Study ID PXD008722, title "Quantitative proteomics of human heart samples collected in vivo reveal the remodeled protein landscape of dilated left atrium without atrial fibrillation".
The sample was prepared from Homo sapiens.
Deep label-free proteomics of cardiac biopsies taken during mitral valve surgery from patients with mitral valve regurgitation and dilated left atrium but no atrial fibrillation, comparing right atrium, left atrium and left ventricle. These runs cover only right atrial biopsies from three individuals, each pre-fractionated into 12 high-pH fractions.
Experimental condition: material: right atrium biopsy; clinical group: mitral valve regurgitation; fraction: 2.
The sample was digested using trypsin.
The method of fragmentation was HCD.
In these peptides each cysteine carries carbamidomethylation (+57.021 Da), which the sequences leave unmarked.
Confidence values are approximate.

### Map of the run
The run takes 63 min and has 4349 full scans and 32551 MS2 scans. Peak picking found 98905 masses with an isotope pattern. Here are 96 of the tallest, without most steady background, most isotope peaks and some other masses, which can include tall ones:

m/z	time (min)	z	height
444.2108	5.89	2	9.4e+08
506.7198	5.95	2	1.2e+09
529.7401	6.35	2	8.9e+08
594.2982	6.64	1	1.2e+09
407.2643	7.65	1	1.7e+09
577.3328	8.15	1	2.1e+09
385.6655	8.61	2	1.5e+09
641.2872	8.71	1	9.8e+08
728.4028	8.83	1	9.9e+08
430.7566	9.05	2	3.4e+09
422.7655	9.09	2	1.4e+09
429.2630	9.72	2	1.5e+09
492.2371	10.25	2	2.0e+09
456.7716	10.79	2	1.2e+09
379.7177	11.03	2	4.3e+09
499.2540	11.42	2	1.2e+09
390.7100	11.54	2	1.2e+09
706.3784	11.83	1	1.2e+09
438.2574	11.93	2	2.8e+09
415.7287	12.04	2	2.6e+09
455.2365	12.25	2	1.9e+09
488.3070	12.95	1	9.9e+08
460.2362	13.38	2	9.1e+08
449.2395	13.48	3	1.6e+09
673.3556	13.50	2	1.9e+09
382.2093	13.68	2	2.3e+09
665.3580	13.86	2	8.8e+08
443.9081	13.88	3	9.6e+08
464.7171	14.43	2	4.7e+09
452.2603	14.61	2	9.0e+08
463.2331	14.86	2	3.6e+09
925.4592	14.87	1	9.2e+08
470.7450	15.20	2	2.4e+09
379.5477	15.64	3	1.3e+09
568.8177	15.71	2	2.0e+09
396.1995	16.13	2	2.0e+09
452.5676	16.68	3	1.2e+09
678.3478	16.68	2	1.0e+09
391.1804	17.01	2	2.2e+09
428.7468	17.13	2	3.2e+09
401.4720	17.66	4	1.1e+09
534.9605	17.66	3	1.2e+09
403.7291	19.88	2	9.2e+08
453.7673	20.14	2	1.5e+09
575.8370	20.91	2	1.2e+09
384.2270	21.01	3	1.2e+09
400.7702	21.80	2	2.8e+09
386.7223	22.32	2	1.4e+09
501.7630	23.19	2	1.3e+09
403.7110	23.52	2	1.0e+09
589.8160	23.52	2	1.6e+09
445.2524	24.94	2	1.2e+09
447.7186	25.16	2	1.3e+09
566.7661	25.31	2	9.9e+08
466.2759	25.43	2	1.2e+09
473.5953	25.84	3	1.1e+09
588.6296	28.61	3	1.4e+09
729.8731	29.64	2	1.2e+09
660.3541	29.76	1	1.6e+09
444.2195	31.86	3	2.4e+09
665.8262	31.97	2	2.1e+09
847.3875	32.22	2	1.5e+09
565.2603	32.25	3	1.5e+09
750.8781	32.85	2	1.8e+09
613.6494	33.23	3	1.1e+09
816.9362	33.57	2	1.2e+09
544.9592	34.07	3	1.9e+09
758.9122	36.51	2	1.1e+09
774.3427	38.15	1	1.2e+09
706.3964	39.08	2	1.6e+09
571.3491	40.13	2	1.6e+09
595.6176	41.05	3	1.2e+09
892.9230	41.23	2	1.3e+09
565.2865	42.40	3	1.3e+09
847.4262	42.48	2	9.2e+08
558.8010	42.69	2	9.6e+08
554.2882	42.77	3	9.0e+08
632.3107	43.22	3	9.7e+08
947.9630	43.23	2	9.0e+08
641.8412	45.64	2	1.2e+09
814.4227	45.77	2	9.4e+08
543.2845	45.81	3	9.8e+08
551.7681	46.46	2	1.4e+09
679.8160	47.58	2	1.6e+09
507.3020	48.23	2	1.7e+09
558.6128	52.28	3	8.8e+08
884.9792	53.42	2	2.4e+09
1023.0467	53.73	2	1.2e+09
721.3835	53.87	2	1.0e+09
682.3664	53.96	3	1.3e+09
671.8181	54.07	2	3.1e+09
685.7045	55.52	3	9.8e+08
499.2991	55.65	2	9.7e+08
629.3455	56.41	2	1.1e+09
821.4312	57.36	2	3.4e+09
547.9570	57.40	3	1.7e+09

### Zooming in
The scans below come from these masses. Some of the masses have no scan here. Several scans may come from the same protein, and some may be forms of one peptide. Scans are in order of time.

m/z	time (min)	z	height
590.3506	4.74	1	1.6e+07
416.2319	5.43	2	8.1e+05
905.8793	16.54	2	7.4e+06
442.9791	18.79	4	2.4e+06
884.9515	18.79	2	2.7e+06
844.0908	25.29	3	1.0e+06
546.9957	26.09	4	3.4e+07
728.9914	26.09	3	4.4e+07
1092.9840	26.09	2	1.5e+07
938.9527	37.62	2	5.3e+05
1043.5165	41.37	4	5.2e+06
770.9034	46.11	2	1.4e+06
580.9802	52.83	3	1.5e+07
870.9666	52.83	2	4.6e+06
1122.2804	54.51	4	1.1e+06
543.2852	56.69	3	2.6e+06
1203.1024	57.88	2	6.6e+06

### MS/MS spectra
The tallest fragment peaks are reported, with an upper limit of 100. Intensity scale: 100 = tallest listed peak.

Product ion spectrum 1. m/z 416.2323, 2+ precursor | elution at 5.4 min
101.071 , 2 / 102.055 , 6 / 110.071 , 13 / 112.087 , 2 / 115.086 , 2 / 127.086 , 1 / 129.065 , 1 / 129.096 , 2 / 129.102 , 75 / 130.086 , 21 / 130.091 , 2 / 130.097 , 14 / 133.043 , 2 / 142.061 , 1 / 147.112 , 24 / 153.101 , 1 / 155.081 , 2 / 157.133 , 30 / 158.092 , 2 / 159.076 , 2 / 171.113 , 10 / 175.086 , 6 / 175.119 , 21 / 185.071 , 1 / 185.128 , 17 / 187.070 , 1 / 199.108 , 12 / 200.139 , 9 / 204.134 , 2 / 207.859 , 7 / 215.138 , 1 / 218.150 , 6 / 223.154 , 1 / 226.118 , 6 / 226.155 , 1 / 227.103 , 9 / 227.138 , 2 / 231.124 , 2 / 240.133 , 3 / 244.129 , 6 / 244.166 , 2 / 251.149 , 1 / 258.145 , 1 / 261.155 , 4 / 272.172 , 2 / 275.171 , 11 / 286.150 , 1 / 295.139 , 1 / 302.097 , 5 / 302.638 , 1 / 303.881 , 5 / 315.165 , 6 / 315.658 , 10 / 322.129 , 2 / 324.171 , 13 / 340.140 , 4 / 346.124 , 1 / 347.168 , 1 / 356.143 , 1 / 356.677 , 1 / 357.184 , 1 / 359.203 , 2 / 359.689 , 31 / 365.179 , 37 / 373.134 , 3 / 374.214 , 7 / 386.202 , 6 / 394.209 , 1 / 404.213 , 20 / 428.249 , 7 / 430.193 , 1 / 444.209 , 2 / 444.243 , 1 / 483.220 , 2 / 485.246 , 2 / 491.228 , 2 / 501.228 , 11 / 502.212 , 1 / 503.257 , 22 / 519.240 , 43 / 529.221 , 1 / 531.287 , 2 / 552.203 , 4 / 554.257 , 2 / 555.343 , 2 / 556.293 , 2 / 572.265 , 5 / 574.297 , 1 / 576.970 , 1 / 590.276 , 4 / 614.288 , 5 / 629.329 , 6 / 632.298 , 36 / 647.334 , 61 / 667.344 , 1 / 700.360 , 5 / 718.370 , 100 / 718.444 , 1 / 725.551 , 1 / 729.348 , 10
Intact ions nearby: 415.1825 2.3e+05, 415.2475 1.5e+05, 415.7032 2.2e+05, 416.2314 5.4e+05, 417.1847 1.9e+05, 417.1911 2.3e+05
Best hit: IAKDEGAK
Confidence: 99%
Fragment assignments: 101.071 (int(GA-CO)), 102.055 (imm. E), 129.065 (int(GA)), 129.102 (y1-H2O), 130.086 (y1-NH3), 147.112 (y1), 157.133 (a2), 159.076 (int(EG-CO)), 185.128 (b2), 187.070 (int(EG)), 200.139 (y2-H2O), 218.150 (y2), 244.129 (int(KD)), 258.145 (y3-NH3), 275.171 (y3), 302.097 (int(DEG)), 315.165 (y6-H2O^2), 315.658 (y6-NH3^2), 324.171 (y6^2), 359.689 (y7^2), 373.134 (int(DEGA)), 386.202 (y4-H2O), 404.213 (y4), 428.249 (b4), 430.193 (int(KDEG)), 444.209 (int(AKDE)), 501.228 (y5-H2O), 502.212 (y5-NH3), 519.240 (y5), 629.329 (y6-H2O), 647.334 (y6), 667.344 (b7-H2O), 700.360 (y7-H2O), 718.370 (y7)
Probable second peptide in the scan: TPEEAQR (2+, m/z 415.70): 175.119 (y1), 199.108 (b2), 374.214 (y3), 503.257 (y4), 632.298 (y5), 729.348 (y6)

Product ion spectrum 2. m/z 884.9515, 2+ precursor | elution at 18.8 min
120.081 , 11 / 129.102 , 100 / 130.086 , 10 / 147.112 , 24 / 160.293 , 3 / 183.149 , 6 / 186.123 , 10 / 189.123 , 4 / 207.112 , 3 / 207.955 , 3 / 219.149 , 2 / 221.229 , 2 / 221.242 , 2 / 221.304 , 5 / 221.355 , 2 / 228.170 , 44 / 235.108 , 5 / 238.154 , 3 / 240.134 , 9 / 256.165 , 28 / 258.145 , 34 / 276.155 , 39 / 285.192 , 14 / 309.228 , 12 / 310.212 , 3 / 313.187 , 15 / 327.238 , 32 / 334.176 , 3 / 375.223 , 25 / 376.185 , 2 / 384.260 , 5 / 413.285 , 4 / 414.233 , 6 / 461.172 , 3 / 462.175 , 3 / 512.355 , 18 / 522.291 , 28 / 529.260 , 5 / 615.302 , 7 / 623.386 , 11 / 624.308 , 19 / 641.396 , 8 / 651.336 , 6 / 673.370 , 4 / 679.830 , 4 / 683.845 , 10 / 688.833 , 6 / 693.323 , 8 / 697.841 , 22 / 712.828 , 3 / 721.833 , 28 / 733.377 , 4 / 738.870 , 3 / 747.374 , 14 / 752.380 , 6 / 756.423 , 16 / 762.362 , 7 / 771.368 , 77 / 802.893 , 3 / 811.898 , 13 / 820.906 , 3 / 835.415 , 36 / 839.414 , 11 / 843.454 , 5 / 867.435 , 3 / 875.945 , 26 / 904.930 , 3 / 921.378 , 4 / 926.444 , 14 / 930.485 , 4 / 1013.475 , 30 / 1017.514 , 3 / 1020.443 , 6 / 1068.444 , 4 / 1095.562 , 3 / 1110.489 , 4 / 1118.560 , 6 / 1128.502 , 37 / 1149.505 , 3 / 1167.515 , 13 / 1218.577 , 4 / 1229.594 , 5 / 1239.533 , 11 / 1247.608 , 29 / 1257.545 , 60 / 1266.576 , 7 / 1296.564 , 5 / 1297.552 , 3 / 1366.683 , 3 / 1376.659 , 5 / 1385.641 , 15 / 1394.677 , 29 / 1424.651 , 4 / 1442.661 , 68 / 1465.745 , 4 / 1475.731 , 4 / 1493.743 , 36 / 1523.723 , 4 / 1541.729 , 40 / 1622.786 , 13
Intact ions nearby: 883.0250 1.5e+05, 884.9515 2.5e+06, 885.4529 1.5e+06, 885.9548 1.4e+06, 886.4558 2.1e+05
Best hit: VKVGKEDSSSTEFVEK
Confidence: 99%
Fragment assignments: 120.081 (imm. F), 129.102 (y1-H2O), 130.086 (y1-NH3), 147.112 (y1), 186.123 (int(GK)), 228.170 (b2), 258.145 (y2-H2O), 276.155 (y2), 285.192 (int(KVG)), 309.228 (b3-H2O), 310.212 (b3-NH3), 327.238 (b3), 375.223 (y3), 376.185 (int(EFV)), 384.260 (b4), 413.285 (int(KVGK)), 414.233 (int(VGKE)), 512.355 (b5), 522.291 (y4), 615.302 (b12-H2O^2), 623.386 (b6-H2O), 624.308 (b12^2), 641.396 (b6), 651.336 (y5), 688.833 (b13-H2O^2), 693.323 (y12^2), 697.841 (b13^2), 712.828 (y13-H2O^2), 721.833 (y13^2), 738.870 (b14-NH3^2), 747.374 (b14^2), 752.380 (y6), 756.423 (b7), 762.362 (y14-H2O^2), 771.368 (y14^2), 802.893 (b15-H2O^2), 811.898 (b15^2), 835.415 (y15^2), 839.414 (y7), 843.454 (b8), 875.945 (prec-H2O^2), 926.444 (y8), 930.485 (b9), 1013.475 (y9), 1017.514 (b10), 1110.489 (y10-H2O), 1118.560 (b11), 1128.502 (y10), 1229.594 (b12-H2O), 1239.533 (y11-H2O), 1247.608 (b12), 1257.545 (y11), 1366.683 (a13), 1376.659 (b13-H2O), 1385.641 (y12), 1394.677 (b13), 1424.651 (y13-H2O), 1442.661 (y13), 1465.745 (a14), 1475.731 (b14-H2O), 1493.743 (b14), 1523.723 (y14-H2O), 1541.729 (y14), 1622.786 (b15)

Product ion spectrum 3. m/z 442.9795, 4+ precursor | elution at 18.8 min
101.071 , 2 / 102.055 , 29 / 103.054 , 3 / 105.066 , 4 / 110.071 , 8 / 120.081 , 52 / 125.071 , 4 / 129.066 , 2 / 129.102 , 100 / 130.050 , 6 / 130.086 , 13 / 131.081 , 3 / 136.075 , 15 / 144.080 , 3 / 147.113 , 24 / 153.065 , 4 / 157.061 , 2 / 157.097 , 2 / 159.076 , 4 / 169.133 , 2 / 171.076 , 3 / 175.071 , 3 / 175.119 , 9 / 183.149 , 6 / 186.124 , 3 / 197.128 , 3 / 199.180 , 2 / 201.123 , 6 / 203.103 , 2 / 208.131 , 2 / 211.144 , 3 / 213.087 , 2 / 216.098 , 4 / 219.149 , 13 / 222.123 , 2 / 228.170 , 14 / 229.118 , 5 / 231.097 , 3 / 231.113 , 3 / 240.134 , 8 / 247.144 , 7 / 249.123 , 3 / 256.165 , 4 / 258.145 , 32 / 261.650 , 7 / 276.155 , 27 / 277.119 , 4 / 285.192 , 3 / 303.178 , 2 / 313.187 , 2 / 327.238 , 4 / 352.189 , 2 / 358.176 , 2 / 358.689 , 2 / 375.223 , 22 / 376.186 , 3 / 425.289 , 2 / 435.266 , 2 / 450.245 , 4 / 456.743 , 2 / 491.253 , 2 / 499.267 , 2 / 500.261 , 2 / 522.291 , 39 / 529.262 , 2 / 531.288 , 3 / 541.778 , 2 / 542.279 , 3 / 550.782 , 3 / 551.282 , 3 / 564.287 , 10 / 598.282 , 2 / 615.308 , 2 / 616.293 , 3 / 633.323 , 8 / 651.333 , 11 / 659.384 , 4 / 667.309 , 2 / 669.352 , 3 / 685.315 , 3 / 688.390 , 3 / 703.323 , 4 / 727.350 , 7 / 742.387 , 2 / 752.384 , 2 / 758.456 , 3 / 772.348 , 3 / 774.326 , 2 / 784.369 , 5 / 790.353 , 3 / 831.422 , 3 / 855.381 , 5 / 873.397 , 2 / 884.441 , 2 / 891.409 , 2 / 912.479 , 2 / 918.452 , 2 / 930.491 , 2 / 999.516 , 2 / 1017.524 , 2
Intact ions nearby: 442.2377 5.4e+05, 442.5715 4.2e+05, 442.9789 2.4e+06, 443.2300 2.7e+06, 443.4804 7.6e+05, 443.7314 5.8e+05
The same neutral mass as scan 2, at another charge and at about the same time. Shared peaks include scan 2's b9, b10, y1, y2, y3, y4, y5 and y6.
Best hit: VKVGKEDSSSTEFVEK
Confidence: 99%
Fragment assignments: 102.055 (imm. E), 120.081 (imm. F), 129.102 (y1-H2O), 130.086 (y1-NH3), 147.113 (y1), 157.061 (int(SS-H2O)), 157.097 (int(VG)), 175.071 (int(SS)), 186.124 (int(GK)), 201.123 (int(VE-CO)), 203.103 (int(TE-CO)), 211.144 (b2-NH3), 213.087 (int(TE-H2O)), 219.149 (int(FV-CO)), 228.170 (b2), 229.118 (int(VE)), 231.097 (int(TE)), 247.144 (int(FV)), 249.123 (int(EF-CO)), 258.145 (y2-H2O), 261.650 (y4^2), 276.155 (y2), 277.119 (int(EF)), 285.192 (int(KVG)), 327.238 (b3), 358.176 (int(EFV-H2O)), 375.223 (y3), 376.186 (int(EFV)), 456.743 (b9-H2O^2), 500.261 (b10-H2O^2), 522.291 (y4), 550.782 (b11-H2O^2), 551.282 (b11-H2O^2 isotope), 615.308 (b12-H2O^2), 633.323 (y5-H2O), 651.333 (y5), 752.384 (y6), 912.479 (b9-H2O), 930.491 (b9), 999.516 (b10-H2O), 1017.524 (b10)

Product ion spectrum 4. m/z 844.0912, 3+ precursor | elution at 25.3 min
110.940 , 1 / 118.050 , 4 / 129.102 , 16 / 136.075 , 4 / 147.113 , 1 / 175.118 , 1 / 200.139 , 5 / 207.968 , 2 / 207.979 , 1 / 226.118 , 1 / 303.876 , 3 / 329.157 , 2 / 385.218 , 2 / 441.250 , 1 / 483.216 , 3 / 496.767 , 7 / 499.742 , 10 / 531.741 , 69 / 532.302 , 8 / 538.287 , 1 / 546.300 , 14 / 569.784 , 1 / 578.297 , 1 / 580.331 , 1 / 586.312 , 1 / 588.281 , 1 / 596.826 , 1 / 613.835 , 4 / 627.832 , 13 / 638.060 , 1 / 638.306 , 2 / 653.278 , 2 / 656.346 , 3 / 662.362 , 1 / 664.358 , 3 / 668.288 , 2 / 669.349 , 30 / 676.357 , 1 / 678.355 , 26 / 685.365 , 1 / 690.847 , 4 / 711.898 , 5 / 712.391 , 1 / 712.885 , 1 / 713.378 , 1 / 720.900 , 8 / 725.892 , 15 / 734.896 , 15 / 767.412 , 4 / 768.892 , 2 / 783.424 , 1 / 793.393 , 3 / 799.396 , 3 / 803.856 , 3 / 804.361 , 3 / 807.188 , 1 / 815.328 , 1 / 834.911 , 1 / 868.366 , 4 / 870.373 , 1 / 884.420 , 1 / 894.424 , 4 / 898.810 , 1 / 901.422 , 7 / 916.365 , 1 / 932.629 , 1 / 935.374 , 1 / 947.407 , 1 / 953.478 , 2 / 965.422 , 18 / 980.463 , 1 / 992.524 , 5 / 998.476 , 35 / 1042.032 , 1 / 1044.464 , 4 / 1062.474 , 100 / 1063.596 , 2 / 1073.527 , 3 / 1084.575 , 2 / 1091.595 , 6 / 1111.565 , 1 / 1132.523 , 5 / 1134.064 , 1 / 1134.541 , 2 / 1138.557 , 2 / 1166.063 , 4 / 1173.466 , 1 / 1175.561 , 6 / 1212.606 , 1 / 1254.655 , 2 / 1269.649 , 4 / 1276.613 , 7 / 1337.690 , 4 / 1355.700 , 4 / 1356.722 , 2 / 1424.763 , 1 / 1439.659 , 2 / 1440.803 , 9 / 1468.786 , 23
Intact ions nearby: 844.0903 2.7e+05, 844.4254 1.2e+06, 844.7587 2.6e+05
Best hit: AKGQPREPQVYTLPPSQEEM(ox)TK
Confidence: 99%
Fragment assignments: 129.102 (y1-H2O), 136.075 (imm. Y), 147.113 (y1), 200.139 (b2), 226.118 (int(QP)), 385.218 (b4), 483.216 (y8^2), 496.767 (b9^2), 499.742 (y9-CH4SO^2), 531.741 (y9^2), 546.300 (b10^2), 588.281 (y10^2), 627.832 (b11^2), 653.278 (y5), 668.288 (int(PPSQEE)), 669.349 (b12-H2O^2), 678.355 (b12^2), 725.892 (b13-H2O^2), 734.896 (b13^2), 767.412 (b7), 783.424 (b14^2), 868.366 (y7), 901.422 (y8-CH4SO), 947.407 (y8-H2O), 965.422 (y8), 992.524 (b9), 998.476 (y9-CH4SO), 1044.464 (y9-H2O), 1062.474 (y9), 1063.596 (a10), 1073.527 (y18^2), 1091.595 (b10), 1111.565 (y10-CH4SO), 1134.064 (y20-CH4SO^2), 1166.063 (y20^2), 1175.561 (y10), 1212.606 (y11-CH4SO), 1254.655 (b11), 1276.613 (y11), 1337.690 (b12-H2O), 1355.700 (b12), 1439.659 (y12), 1468.786 (b13)

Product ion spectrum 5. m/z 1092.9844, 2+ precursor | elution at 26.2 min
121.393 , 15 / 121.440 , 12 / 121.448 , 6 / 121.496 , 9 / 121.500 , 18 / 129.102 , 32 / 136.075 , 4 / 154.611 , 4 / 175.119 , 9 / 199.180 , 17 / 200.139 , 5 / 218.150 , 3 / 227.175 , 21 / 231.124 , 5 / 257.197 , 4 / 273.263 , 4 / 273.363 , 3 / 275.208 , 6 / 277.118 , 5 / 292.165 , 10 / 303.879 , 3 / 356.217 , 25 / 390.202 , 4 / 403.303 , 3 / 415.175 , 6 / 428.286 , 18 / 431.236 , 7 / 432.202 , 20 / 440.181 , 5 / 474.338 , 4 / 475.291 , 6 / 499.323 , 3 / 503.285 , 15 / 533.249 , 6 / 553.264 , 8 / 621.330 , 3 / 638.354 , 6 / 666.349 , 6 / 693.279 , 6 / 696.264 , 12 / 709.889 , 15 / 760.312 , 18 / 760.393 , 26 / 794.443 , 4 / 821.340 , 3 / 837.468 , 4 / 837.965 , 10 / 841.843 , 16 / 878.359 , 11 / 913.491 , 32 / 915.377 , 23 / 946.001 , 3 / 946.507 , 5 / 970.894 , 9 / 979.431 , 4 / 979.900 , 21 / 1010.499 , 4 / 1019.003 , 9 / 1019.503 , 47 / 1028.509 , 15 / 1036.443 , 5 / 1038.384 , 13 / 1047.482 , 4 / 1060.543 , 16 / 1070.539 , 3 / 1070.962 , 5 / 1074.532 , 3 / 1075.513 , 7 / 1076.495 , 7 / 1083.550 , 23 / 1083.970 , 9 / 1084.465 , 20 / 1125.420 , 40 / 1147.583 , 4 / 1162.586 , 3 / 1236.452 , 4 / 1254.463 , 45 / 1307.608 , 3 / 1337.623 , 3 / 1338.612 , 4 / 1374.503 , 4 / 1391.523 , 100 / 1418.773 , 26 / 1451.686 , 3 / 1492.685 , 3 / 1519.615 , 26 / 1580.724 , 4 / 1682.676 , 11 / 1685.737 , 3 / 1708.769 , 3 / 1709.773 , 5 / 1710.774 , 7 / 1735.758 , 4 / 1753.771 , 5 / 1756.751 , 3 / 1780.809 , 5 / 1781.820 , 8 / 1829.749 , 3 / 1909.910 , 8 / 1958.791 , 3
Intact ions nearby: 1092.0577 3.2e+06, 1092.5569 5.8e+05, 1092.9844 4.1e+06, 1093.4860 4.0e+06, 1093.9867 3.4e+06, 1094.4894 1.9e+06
Best hit: LIEFYKHESCGQCTPCR
Confidence: 99%
Fragment assignments: 136.075 (imm. Y), 175.119 (y1), 199.180 (a2), 227.175 (b2), 277.118 (int(EF)), 292.165 (int(YK)), 356.217 (b3), 390.202 (int(IEF)), 415.175 (y3-NH3), 432.202 (y3), 440.181 (int(EFY)), 475.291 (a4), 503.285 (b4), 533.249 (y4), 553.264 (int(IEFY)), 638.354 (a5), 666.349 (b5), 693.279 (y5), 696.264 (y11^2), 760.312 (y12^2), 794.443 (b6), 821.340 (y6), 841.843 (y13^2), 878.359 (y7), 913.491 (b7-H2O), 915.377 (y14^2), 970.894 (y15-H2O^2), 979.900 (y15^2), 1036.443 (y16^2), 1038.384 (y8), 1060.543 (b8), 1083.970 (prec-H2O^2), 1084.465 (prec-NH3^2), 1125.420 (y9), 1147.583 (b9), 1236.452 (y10-H2O), 1254.463 (y10), 1307.608 (b10), 1374.503 (y11-NH3), 1391.523 (y11), 1492.685 (b12), 1519.615 (y12), 1682.676 (y13), 1735.758 (b14-H2O), 1753.771 (b14), 1829.749 (y14), 1958.791 (y15)

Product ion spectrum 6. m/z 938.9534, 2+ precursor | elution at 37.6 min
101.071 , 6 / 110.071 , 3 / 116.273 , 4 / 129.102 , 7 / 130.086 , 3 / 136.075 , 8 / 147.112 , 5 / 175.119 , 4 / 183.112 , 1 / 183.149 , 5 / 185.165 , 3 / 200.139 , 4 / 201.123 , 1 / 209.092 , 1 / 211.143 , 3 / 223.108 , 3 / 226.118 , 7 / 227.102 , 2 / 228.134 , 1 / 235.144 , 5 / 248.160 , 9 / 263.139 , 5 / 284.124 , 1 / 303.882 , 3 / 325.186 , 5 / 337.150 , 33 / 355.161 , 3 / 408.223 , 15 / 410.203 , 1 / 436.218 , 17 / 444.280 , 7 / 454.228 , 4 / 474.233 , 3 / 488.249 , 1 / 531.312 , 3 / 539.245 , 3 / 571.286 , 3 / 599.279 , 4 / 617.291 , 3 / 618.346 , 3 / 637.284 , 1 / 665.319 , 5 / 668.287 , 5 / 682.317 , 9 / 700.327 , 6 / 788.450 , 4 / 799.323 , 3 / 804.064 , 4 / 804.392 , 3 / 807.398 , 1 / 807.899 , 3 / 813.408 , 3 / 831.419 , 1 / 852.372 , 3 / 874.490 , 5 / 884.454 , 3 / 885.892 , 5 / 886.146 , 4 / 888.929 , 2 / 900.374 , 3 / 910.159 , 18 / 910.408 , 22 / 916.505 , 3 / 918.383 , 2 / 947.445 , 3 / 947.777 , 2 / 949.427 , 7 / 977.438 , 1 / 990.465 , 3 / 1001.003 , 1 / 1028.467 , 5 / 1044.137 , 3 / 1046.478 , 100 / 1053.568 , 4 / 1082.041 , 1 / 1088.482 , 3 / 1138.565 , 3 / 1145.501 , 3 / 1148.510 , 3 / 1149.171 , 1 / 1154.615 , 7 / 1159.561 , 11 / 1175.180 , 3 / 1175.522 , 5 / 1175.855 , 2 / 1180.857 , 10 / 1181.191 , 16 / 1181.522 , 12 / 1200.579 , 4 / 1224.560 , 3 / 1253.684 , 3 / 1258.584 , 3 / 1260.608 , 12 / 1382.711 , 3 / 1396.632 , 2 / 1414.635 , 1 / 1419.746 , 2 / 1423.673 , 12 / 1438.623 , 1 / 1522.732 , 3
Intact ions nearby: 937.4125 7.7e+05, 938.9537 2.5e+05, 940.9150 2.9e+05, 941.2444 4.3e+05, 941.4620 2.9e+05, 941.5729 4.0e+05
Best hit: EPQVYTLPPSQEEMTK
Confidence: 99%
Fragment assignments: 101.071 (imm. Q), 129.102 (y1-H2O), 130.086 (y1-NH3), 136.075 (imm. Y), 147.112 (y1), 183.149 (int(LP-CO)), 200.139 (int(QV-CO)), 209.092 (b2-H2O), 211.143 (int(LP)), 226.118 (int(PQ)), 227.102 (b2), 228.134 (int(QV)), 235.144 (int(VY-CO)), 248.160 (y2), 263.139 (int(VY)), 325.186 (int(PQV)), 337.150 (b3-H2O), 355.161 (b3), 410.203 (int(PPSQ)), 436.218 (b4-H2O), 454.228 (b4), 488.249 (int(PQVY)), 539.245 (int(PPSQE)), 599.279 (b5-H2O), 617.291 (b5), 637.284 (y5), 668.287 (int(PPSQEE)), 700.327 (b6-H2O), 813.408 (b7-H2O), 831.419 (b7), 852.372 (y7), 949.427 (y8), 1028.467 (y9-H2O), 1046.478 (y9), 1159.561 (y10), 1260.608 (y11), 1423.673 (y12), 1522.732 (y13)

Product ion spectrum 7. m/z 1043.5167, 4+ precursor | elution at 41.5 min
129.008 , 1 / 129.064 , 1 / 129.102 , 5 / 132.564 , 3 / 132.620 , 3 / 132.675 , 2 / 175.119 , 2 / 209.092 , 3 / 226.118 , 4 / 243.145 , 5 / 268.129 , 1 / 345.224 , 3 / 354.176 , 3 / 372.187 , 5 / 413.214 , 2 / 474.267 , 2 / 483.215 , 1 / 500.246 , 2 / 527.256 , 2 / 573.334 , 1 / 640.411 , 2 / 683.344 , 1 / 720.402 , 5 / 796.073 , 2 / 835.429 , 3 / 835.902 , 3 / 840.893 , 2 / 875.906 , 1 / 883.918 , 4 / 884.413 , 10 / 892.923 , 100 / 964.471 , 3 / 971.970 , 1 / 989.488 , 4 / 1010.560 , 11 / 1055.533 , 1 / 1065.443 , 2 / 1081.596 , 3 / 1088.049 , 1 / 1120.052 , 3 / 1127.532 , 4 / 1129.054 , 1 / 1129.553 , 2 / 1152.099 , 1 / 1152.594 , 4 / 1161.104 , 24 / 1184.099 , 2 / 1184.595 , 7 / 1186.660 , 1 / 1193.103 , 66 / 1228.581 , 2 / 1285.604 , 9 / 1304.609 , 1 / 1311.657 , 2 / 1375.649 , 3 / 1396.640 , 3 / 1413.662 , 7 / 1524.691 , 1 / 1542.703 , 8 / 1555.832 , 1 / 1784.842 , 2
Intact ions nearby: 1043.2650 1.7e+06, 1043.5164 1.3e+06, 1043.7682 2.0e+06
Best hit: none found

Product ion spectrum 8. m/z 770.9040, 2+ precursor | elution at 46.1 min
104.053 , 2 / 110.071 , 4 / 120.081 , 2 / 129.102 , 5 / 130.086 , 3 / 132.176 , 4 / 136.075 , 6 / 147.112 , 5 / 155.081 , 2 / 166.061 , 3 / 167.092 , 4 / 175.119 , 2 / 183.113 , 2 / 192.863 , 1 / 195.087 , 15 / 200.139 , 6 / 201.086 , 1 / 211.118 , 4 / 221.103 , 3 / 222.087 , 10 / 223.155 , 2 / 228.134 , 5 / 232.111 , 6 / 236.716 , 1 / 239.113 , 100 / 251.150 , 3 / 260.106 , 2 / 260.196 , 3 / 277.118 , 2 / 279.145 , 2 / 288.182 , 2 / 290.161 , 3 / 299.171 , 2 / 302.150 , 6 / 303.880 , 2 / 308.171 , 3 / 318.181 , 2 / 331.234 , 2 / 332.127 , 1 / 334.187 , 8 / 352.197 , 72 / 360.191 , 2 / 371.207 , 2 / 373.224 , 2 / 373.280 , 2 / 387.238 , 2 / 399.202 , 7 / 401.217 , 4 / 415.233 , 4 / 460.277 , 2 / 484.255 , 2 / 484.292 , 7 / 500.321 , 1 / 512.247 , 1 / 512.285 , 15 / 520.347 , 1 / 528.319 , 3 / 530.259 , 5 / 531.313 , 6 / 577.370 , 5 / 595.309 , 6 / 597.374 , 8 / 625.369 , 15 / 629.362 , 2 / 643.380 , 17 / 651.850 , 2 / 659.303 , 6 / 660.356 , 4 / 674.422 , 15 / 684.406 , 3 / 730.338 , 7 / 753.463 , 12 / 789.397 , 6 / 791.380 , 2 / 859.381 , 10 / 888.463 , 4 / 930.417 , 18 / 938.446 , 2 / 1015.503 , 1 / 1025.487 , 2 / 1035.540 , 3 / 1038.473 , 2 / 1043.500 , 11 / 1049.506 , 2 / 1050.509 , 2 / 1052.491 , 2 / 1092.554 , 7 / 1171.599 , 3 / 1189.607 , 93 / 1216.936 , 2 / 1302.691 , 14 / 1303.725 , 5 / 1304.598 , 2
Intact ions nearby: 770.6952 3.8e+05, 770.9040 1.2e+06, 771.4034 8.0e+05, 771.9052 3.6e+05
Best hit: THLPGFVEQ(deam)AEALK
Confidence: 99%
Fragment assignments: 110.071 (imm. H), 120.081 (imm. F), 129.102 (y1-H2O), 130.086 (y1-NH3), 147.112 (y1), 155.081 (int(PG)), 201.086 (int(Q(deam)A)), 211.118 (a2), 221.103 (b2-H2O), 223.155 (int(HL-CO)), 239.113 (b2), 251.150 (int(HL)), 260.196 (y2), 302.150 (int(PGF)), 331.234 (y3), 334.187 (b3-H2O), 352.197 (b3), 401.217 (int(PGFV)), 415.233 (int(LPGF)), 460.277 (y4), 530.259 (int(PGFVE)), 531.313 (y5), 595.309 (y11^2), 651.850 (y12^2), 659.303 (int(PGFVEQ(deam))), 660.356 (y6), 789.397 (y7), 888.463 (y8), 1035.540 (y9), 1092.554 (y10), 1171.599 (y11-H2O), 1189.607 (y11), 1302.691 (y12)

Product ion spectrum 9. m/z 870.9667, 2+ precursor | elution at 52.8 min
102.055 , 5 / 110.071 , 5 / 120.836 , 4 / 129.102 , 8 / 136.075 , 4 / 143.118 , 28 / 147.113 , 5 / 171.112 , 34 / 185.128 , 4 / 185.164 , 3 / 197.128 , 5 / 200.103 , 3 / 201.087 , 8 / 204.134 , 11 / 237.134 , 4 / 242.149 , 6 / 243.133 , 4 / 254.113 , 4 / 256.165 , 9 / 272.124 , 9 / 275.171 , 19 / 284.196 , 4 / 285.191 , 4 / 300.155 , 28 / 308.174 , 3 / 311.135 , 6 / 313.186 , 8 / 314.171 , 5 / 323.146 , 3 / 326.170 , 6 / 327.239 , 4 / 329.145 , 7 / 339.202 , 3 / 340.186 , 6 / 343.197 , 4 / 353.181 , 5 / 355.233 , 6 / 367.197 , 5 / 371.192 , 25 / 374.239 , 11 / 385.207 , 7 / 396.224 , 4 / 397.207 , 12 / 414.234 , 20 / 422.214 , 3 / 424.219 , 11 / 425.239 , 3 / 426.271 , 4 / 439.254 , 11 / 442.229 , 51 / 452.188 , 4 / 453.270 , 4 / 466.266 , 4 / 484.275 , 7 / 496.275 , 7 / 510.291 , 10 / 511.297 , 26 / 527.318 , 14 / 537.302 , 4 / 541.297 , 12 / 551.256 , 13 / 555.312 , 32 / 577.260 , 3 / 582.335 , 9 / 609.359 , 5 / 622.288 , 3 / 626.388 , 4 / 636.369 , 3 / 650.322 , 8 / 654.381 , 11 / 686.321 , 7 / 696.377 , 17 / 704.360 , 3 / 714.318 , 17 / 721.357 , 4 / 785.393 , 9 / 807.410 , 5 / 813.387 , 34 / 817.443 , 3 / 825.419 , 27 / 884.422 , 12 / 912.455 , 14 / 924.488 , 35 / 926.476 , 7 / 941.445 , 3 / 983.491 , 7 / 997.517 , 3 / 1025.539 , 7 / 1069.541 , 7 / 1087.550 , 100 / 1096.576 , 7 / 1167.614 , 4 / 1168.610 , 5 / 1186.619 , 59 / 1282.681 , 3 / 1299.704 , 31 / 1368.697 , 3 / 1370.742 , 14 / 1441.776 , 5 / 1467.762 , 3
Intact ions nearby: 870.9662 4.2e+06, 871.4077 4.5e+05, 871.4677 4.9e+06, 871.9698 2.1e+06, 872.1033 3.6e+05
Best hit: GLEAALVYVENAHVAGK
Confidence: 99%
Fragment assignments: 102.055 (imm. E), 110.071 (imm. H), 129.102 (y1-H2O), 136.075 (imm. Y), 143.118 (a2), 147.113 (y1), 171.112 (b2), 185.128 (int(AL)), 201.087 (int(EA)), 204.134 (y2), 237.134 (int(HV)), 243.133 (int(LE)), 254.113 (int(EAA-H2O)), 256.165 (int(AAL)), 272.124 (int(EAA)), 275.171 (y3), 284.196 (int(ALV)), 300.155 (b3), 314.171 (int(LEA)), 323.146 (int(NAH)), 343.197 (a4), 353.181 (b4-H2O), 355.233 (int(AALV)), 371.192 (b4), 374.239 (y4), 385.207 (int(LEAA)), 414.234 (a5), 422.214 (int(NAHV)), 424.219 (b5-H2O), 442.229 (b5), 452.188 (int(ENAH)), 511.297 (y5), 527.318 (a6), 537.302 (b6-H2O), 555.312 (b6), 582.335 (y6), 626.388 (a7), 636.369 (b7-H2O), 654.381 (b7), 696.377 (y7), 807.410 (y8-H2O), 817.443 (b8), 825.419 (y8), 924.488 (y9), 1069.541 (y10-H2O), 1087.550 (y10), 1168.610 (y11-H2O), 1186.619 (y11), 1282.681 (y12-NH3), 1299.704 (y12), 1370.742 (y13), 1441.776 (y14)

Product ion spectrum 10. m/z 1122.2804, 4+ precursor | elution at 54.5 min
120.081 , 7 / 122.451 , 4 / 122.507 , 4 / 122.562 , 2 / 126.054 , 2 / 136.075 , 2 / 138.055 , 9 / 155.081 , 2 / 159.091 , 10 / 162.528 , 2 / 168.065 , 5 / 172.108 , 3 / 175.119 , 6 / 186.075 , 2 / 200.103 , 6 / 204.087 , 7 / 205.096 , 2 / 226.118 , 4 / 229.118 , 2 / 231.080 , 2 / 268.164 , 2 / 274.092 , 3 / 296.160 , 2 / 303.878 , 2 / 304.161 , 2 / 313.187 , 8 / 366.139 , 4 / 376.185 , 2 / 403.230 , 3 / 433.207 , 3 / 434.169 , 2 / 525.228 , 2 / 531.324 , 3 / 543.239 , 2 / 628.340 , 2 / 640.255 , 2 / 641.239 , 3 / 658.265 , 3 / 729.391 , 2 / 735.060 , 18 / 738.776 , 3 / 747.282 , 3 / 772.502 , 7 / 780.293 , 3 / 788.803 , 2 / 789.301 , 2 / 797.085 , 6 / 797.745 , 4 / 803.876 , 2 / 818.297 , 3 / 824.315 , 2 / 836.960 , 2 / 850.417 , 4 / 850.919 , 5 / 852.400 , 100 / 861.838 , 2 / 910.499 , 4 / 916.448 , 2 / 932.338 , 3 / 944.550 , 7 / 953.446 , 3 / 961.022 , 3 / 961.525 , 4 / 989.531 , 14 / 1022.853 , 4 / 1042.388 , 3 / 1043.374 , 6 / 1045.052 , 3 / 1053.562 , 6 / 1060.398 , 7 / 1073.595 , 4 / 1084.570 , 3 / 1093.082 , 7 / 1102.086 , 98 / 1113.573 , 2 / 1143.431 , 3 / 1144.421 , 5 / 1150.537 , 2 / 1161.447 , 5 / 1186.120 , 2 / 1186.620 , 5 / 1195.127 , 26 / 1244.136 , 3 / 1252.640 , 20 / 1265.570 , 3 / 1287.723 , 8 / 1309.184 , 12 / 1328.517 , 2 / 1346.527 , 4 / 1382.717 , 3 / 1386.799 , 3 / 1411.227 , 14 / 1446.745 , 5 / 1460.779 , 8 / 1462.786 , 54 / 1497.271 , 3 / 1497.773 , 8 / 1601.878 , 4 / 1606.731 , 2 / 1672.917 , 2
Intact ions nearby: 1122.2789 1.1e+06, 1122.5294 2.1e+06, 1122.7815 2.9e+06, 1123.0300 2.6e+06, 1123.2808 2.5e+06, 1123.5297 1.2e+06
Best hit: QAIDDDCNQTGQM(ox)TAGFLDWPQGTFASQVTLEGDKLKVER
Confidence: 99%
Fragment assignments: 120.081 (imm. F), 159.091 (imm. W), 172.108 (a2), 175.119 (y1), 200.103 (b2), 205.096 (int(GF)), 226.118 (int(PQ)), 229.118 (int(ID)), 296.160 (b3-NH3), 304.161 (y2), 313.187 (b3), 376.185 (int(FLD)), 403.230 (y3), 433.207 (int(GFLD)), 434.169 (int(TGQM(ox))), 525.228 (b5-H2O), 531.324 (y4), 543.239 (b5), 640.255 (b6-H2O), 641.239 (b6-NH3), 658.265 (b6), 735.060 (y20^3), 772.502 (y6), 797.085 (y21^3), 818.297 (b7), 836.960 (y15^2), 910.499 (y16^2), 932.338 (b8), 944.550 (y8), 961.022 (y17^2), 961.525 (y17^2 isotope), 989.531 (y18^2), 1042.388 (b9-H2O), 1043.374 (b9-NH3), 1045.052 (y19-NH3^2), 1053.562 (y19^2), 1060.398 (b9), 1073.595 (y9), 1093.082 (y20-H2O^2), 1102.086 (y20^2), 1143.431 (b10-H2O), 1144.421 (b10-NH3), 1161.447 (b10), 1186.120 (y21-H2O^2), 1186.620 (y21-NH3^2), 1195.127 (y21^2), 1244.136 (y22-NH3^2), 1252.640 (y22^2), 1287.723 (y11), 1309.184 (y23^2), 1328.517 (b12-H2O), 1346.527 (b12), 1382.717 (y24^2), 1386.799 (y12), 1411.227 (y25^2), 1446.745 (y26^2), 1497.271 (y27^2), 1497.773 (y27^2 isotope), 1601.878 (y14), 1672.917 (y15)

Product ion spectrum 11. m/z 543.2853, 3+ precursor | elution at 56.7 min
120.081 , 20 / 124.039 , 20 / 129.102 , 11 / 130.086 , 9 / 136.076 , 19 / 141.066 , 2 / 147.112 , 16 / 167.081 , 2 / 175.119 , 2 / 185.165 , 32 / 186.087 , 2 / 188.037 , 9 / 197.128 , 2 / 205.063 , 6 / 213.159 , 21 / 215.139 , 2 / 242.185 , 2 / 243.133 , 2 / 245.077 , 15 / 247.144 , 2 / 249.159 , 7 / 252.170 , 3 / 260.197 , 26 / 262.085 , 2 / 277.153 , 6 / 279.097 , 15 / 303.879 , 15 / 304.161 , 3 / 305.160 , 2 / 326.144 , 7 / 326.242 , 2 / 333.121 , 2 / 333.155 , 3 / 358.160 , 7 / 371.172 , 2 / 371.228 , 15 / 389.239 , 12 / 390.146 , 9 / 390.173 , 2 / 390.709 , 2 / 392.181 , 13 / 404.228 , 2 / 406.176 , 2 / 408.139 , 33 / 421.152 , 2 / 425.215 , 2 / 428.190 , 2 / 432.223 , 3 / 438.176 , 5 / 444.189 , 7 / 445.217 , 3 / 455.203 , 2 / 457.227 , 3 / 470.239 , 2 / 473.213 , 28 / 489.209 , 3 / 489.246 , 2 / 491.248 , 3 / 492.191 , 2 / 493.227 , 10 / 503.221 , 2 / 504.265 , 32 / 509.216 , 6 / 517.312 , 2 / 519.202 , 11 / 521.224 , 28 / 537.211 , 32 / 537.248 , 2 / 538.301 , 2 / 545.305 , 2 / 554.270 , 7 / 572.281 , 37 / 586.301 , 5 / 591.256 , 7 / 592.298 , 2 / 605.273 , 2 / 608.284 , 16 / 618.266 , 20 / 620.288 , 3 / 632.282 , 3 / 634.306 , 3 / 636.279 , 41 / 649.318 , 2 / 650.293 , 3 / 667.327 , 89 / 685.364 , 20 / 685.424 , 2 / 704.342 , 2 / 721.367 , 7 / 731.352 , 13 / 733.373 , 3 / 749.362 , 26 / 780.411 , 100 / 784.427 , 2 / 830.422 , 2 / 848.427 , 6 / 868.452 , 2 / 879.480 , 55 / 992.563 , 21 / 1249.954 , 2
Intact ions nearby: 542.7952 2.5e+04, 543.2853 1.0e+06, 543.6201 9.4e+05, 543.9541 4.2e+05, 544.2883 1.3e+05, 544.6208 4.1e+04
Best hit: GM(ox)GGAFVLVLYDEIK
Confidence: 60%
Competing matches: GM(ox)GGAFVLVLYDELK [40%]
The I/L forms fit the peaks equally well.
Fragment assignments under the best match: 120.081 (imm. F), 129.102 (y1-H2O), 130.086 (y1-NH3), 136.076 (imm. Y), 141.066 (b2-CH4SO), 147.112 (y1), 185.165 (int(VL-CO)), 186.087 (int(GGA)), 205.063 (b2), 213.159 (int(VL)), 215.139 (int(EI-CO)), 242.185 (y2-H2O), 243.133 (int(EI)), 245.077 (int(DE)), 247.144 (int(FV)), 249.159 (int(LY-CO)), 260.197 (y2), 262.085 (b3), 277.153 (int(LY)), 279.097 (int(YD)), 326.144 (b5-CH4SO), 326.242 (int(LVL)), 333.121 (int(M(ox)GGA)), 333.155 (int(GGAF)), 358.160 (int(DEI)), 371.228 (y3-H2O), 389.239 (y3), 390.146 (b5), 390.709 (y6^2), 392.181 (int(LYD)), 408.139 (int(YDE)), 473.213 (b6-CH4SO), 491.248 (int(VLYD)), 504.265 (y4), 509.216 (a6), 519.202 (b6-H2O), 521.224 (int(LYDE)), 537.211 (b6), 572.281 (b7-CH4SO), 608.284 (a7), 618.266 (b7-H2O), 636.279 (b7), 649.318 (y5-H2O), 667.327 (y5), 685.364 (b8-CH4SO), 721.367 (a8), 731.352 (b8-H2O), 749.362 (b8), 780.411 (y6), 784.427 (b9-CH4SO), 830.422 (b9-H2O), 848.427 (b9), 879.480 (y7), 992.563 (y8)

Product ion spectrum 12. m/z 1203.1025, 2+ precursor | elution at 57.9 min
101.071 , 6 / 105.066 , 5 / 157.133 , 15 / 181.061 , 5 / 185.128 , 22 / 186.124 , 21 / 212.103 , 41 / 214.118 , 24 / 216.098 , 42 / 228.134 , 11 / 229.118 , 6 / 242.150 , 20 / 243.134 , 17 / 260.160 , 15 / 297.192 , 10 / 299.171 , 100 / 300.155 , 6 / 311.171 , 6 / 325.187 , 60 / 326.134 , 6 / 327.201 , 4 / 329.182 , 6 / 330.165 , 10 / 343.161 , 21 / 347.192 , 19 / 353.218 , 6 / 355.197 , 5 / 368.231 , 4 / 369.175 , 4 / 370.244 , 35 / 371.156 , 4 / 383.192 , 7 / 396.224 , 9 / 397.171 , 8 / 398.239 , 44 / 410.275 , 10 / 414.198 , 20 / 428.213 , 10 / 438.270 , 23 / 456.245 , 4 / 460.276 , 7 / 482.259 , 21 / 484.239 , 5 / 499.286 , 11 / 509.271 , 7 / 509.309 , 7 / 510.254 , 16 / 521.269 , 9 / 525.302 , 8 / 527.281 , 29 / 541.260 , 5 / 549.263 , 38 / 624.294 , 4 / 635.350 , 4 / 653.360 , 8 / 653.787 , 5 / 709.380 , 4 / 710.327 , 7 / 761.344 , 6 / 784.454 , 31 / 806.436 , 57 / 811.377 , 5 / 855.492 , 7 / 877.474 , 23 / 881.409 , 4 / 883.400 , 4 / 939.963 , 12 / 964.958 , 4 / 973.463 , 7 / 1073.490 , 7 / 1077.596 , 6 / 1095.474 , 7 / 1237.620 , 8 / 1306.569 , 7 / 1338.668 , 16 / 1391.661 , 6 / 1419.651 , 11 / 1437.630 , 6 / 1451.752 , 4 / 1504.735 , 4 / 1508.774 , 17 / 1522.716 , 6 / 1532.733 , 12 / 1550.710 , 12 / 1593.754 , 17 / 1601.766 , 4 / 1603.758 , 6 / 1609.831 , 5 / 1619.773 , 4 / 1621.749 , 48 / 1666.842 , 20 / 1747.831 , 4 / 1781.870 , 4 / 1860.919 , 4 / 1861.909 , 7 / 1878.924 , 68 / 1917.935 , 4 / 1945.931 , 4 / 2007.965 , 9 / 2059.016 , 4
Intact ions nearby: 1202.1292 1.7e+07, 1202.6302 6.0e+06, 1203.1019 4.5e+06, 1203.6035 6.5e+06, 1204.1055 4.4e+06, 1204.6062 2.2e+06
Best hit: unidentified

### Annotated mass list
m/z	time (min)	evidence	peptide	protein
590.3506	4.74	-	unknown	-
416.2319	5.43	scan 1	IAKDEGAK	SLC25A4
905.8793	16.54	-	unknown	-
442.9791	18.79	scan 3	VKVGKEDSSSTEFVEK	SNX2
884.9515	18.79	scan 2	VKVGKEDSSSTEFVEK	SNX2
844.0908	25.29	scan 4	AKGQPREPQVYTLPPSQEEM(ox)TK	IGHG4
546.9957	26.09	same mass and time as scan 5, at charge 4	LIEFYKHESCGQCTPCR	NDUFV1
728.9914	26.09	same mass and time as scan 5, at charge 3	LIEFYKHESCGQCTPCR	NDUFV1
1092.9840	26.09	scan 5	LIEFYKHESCGQCTPCR	NDUFV1
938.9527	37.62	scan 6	EPQVYTLPPSQEEMTK	IGHG4
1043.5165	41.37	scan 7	unknown	-
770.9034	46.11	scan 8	THLPGFVEQ(deam)AEALK	PRDX5
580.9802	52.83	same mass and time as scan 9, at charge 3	GLEAALVYVENAHVAGK	CKAP5
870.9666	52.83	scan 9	GLEAALVYVENAHVAGK	CKAP5
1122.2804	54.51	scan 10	QAIDDDCNQTGQM(ox)TAGFLDWPQGTFASQVTLEGDKLKVER	ETFB
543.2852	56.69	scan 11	GM(ox)GGAFVLVLYDEIK (I or L uncertain)	SLC25A4 (or a close relative)
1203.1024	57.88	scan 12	unknown	-

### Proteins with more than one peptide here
- Scans 1 and 11: 2 peptides of ADP/ATP translocase 1 (SLC25A4, P12235). These scans cover residues 261-268 and 281-295 of its 298 residues. 1 of the peptides could also come from a close relative.
- Scans 4 and 6: 2 peptides of Immunoglobulin heavy constant gamma 4 (IGHG4, P01861). These scans cover residues 219-240 of its 396 residues.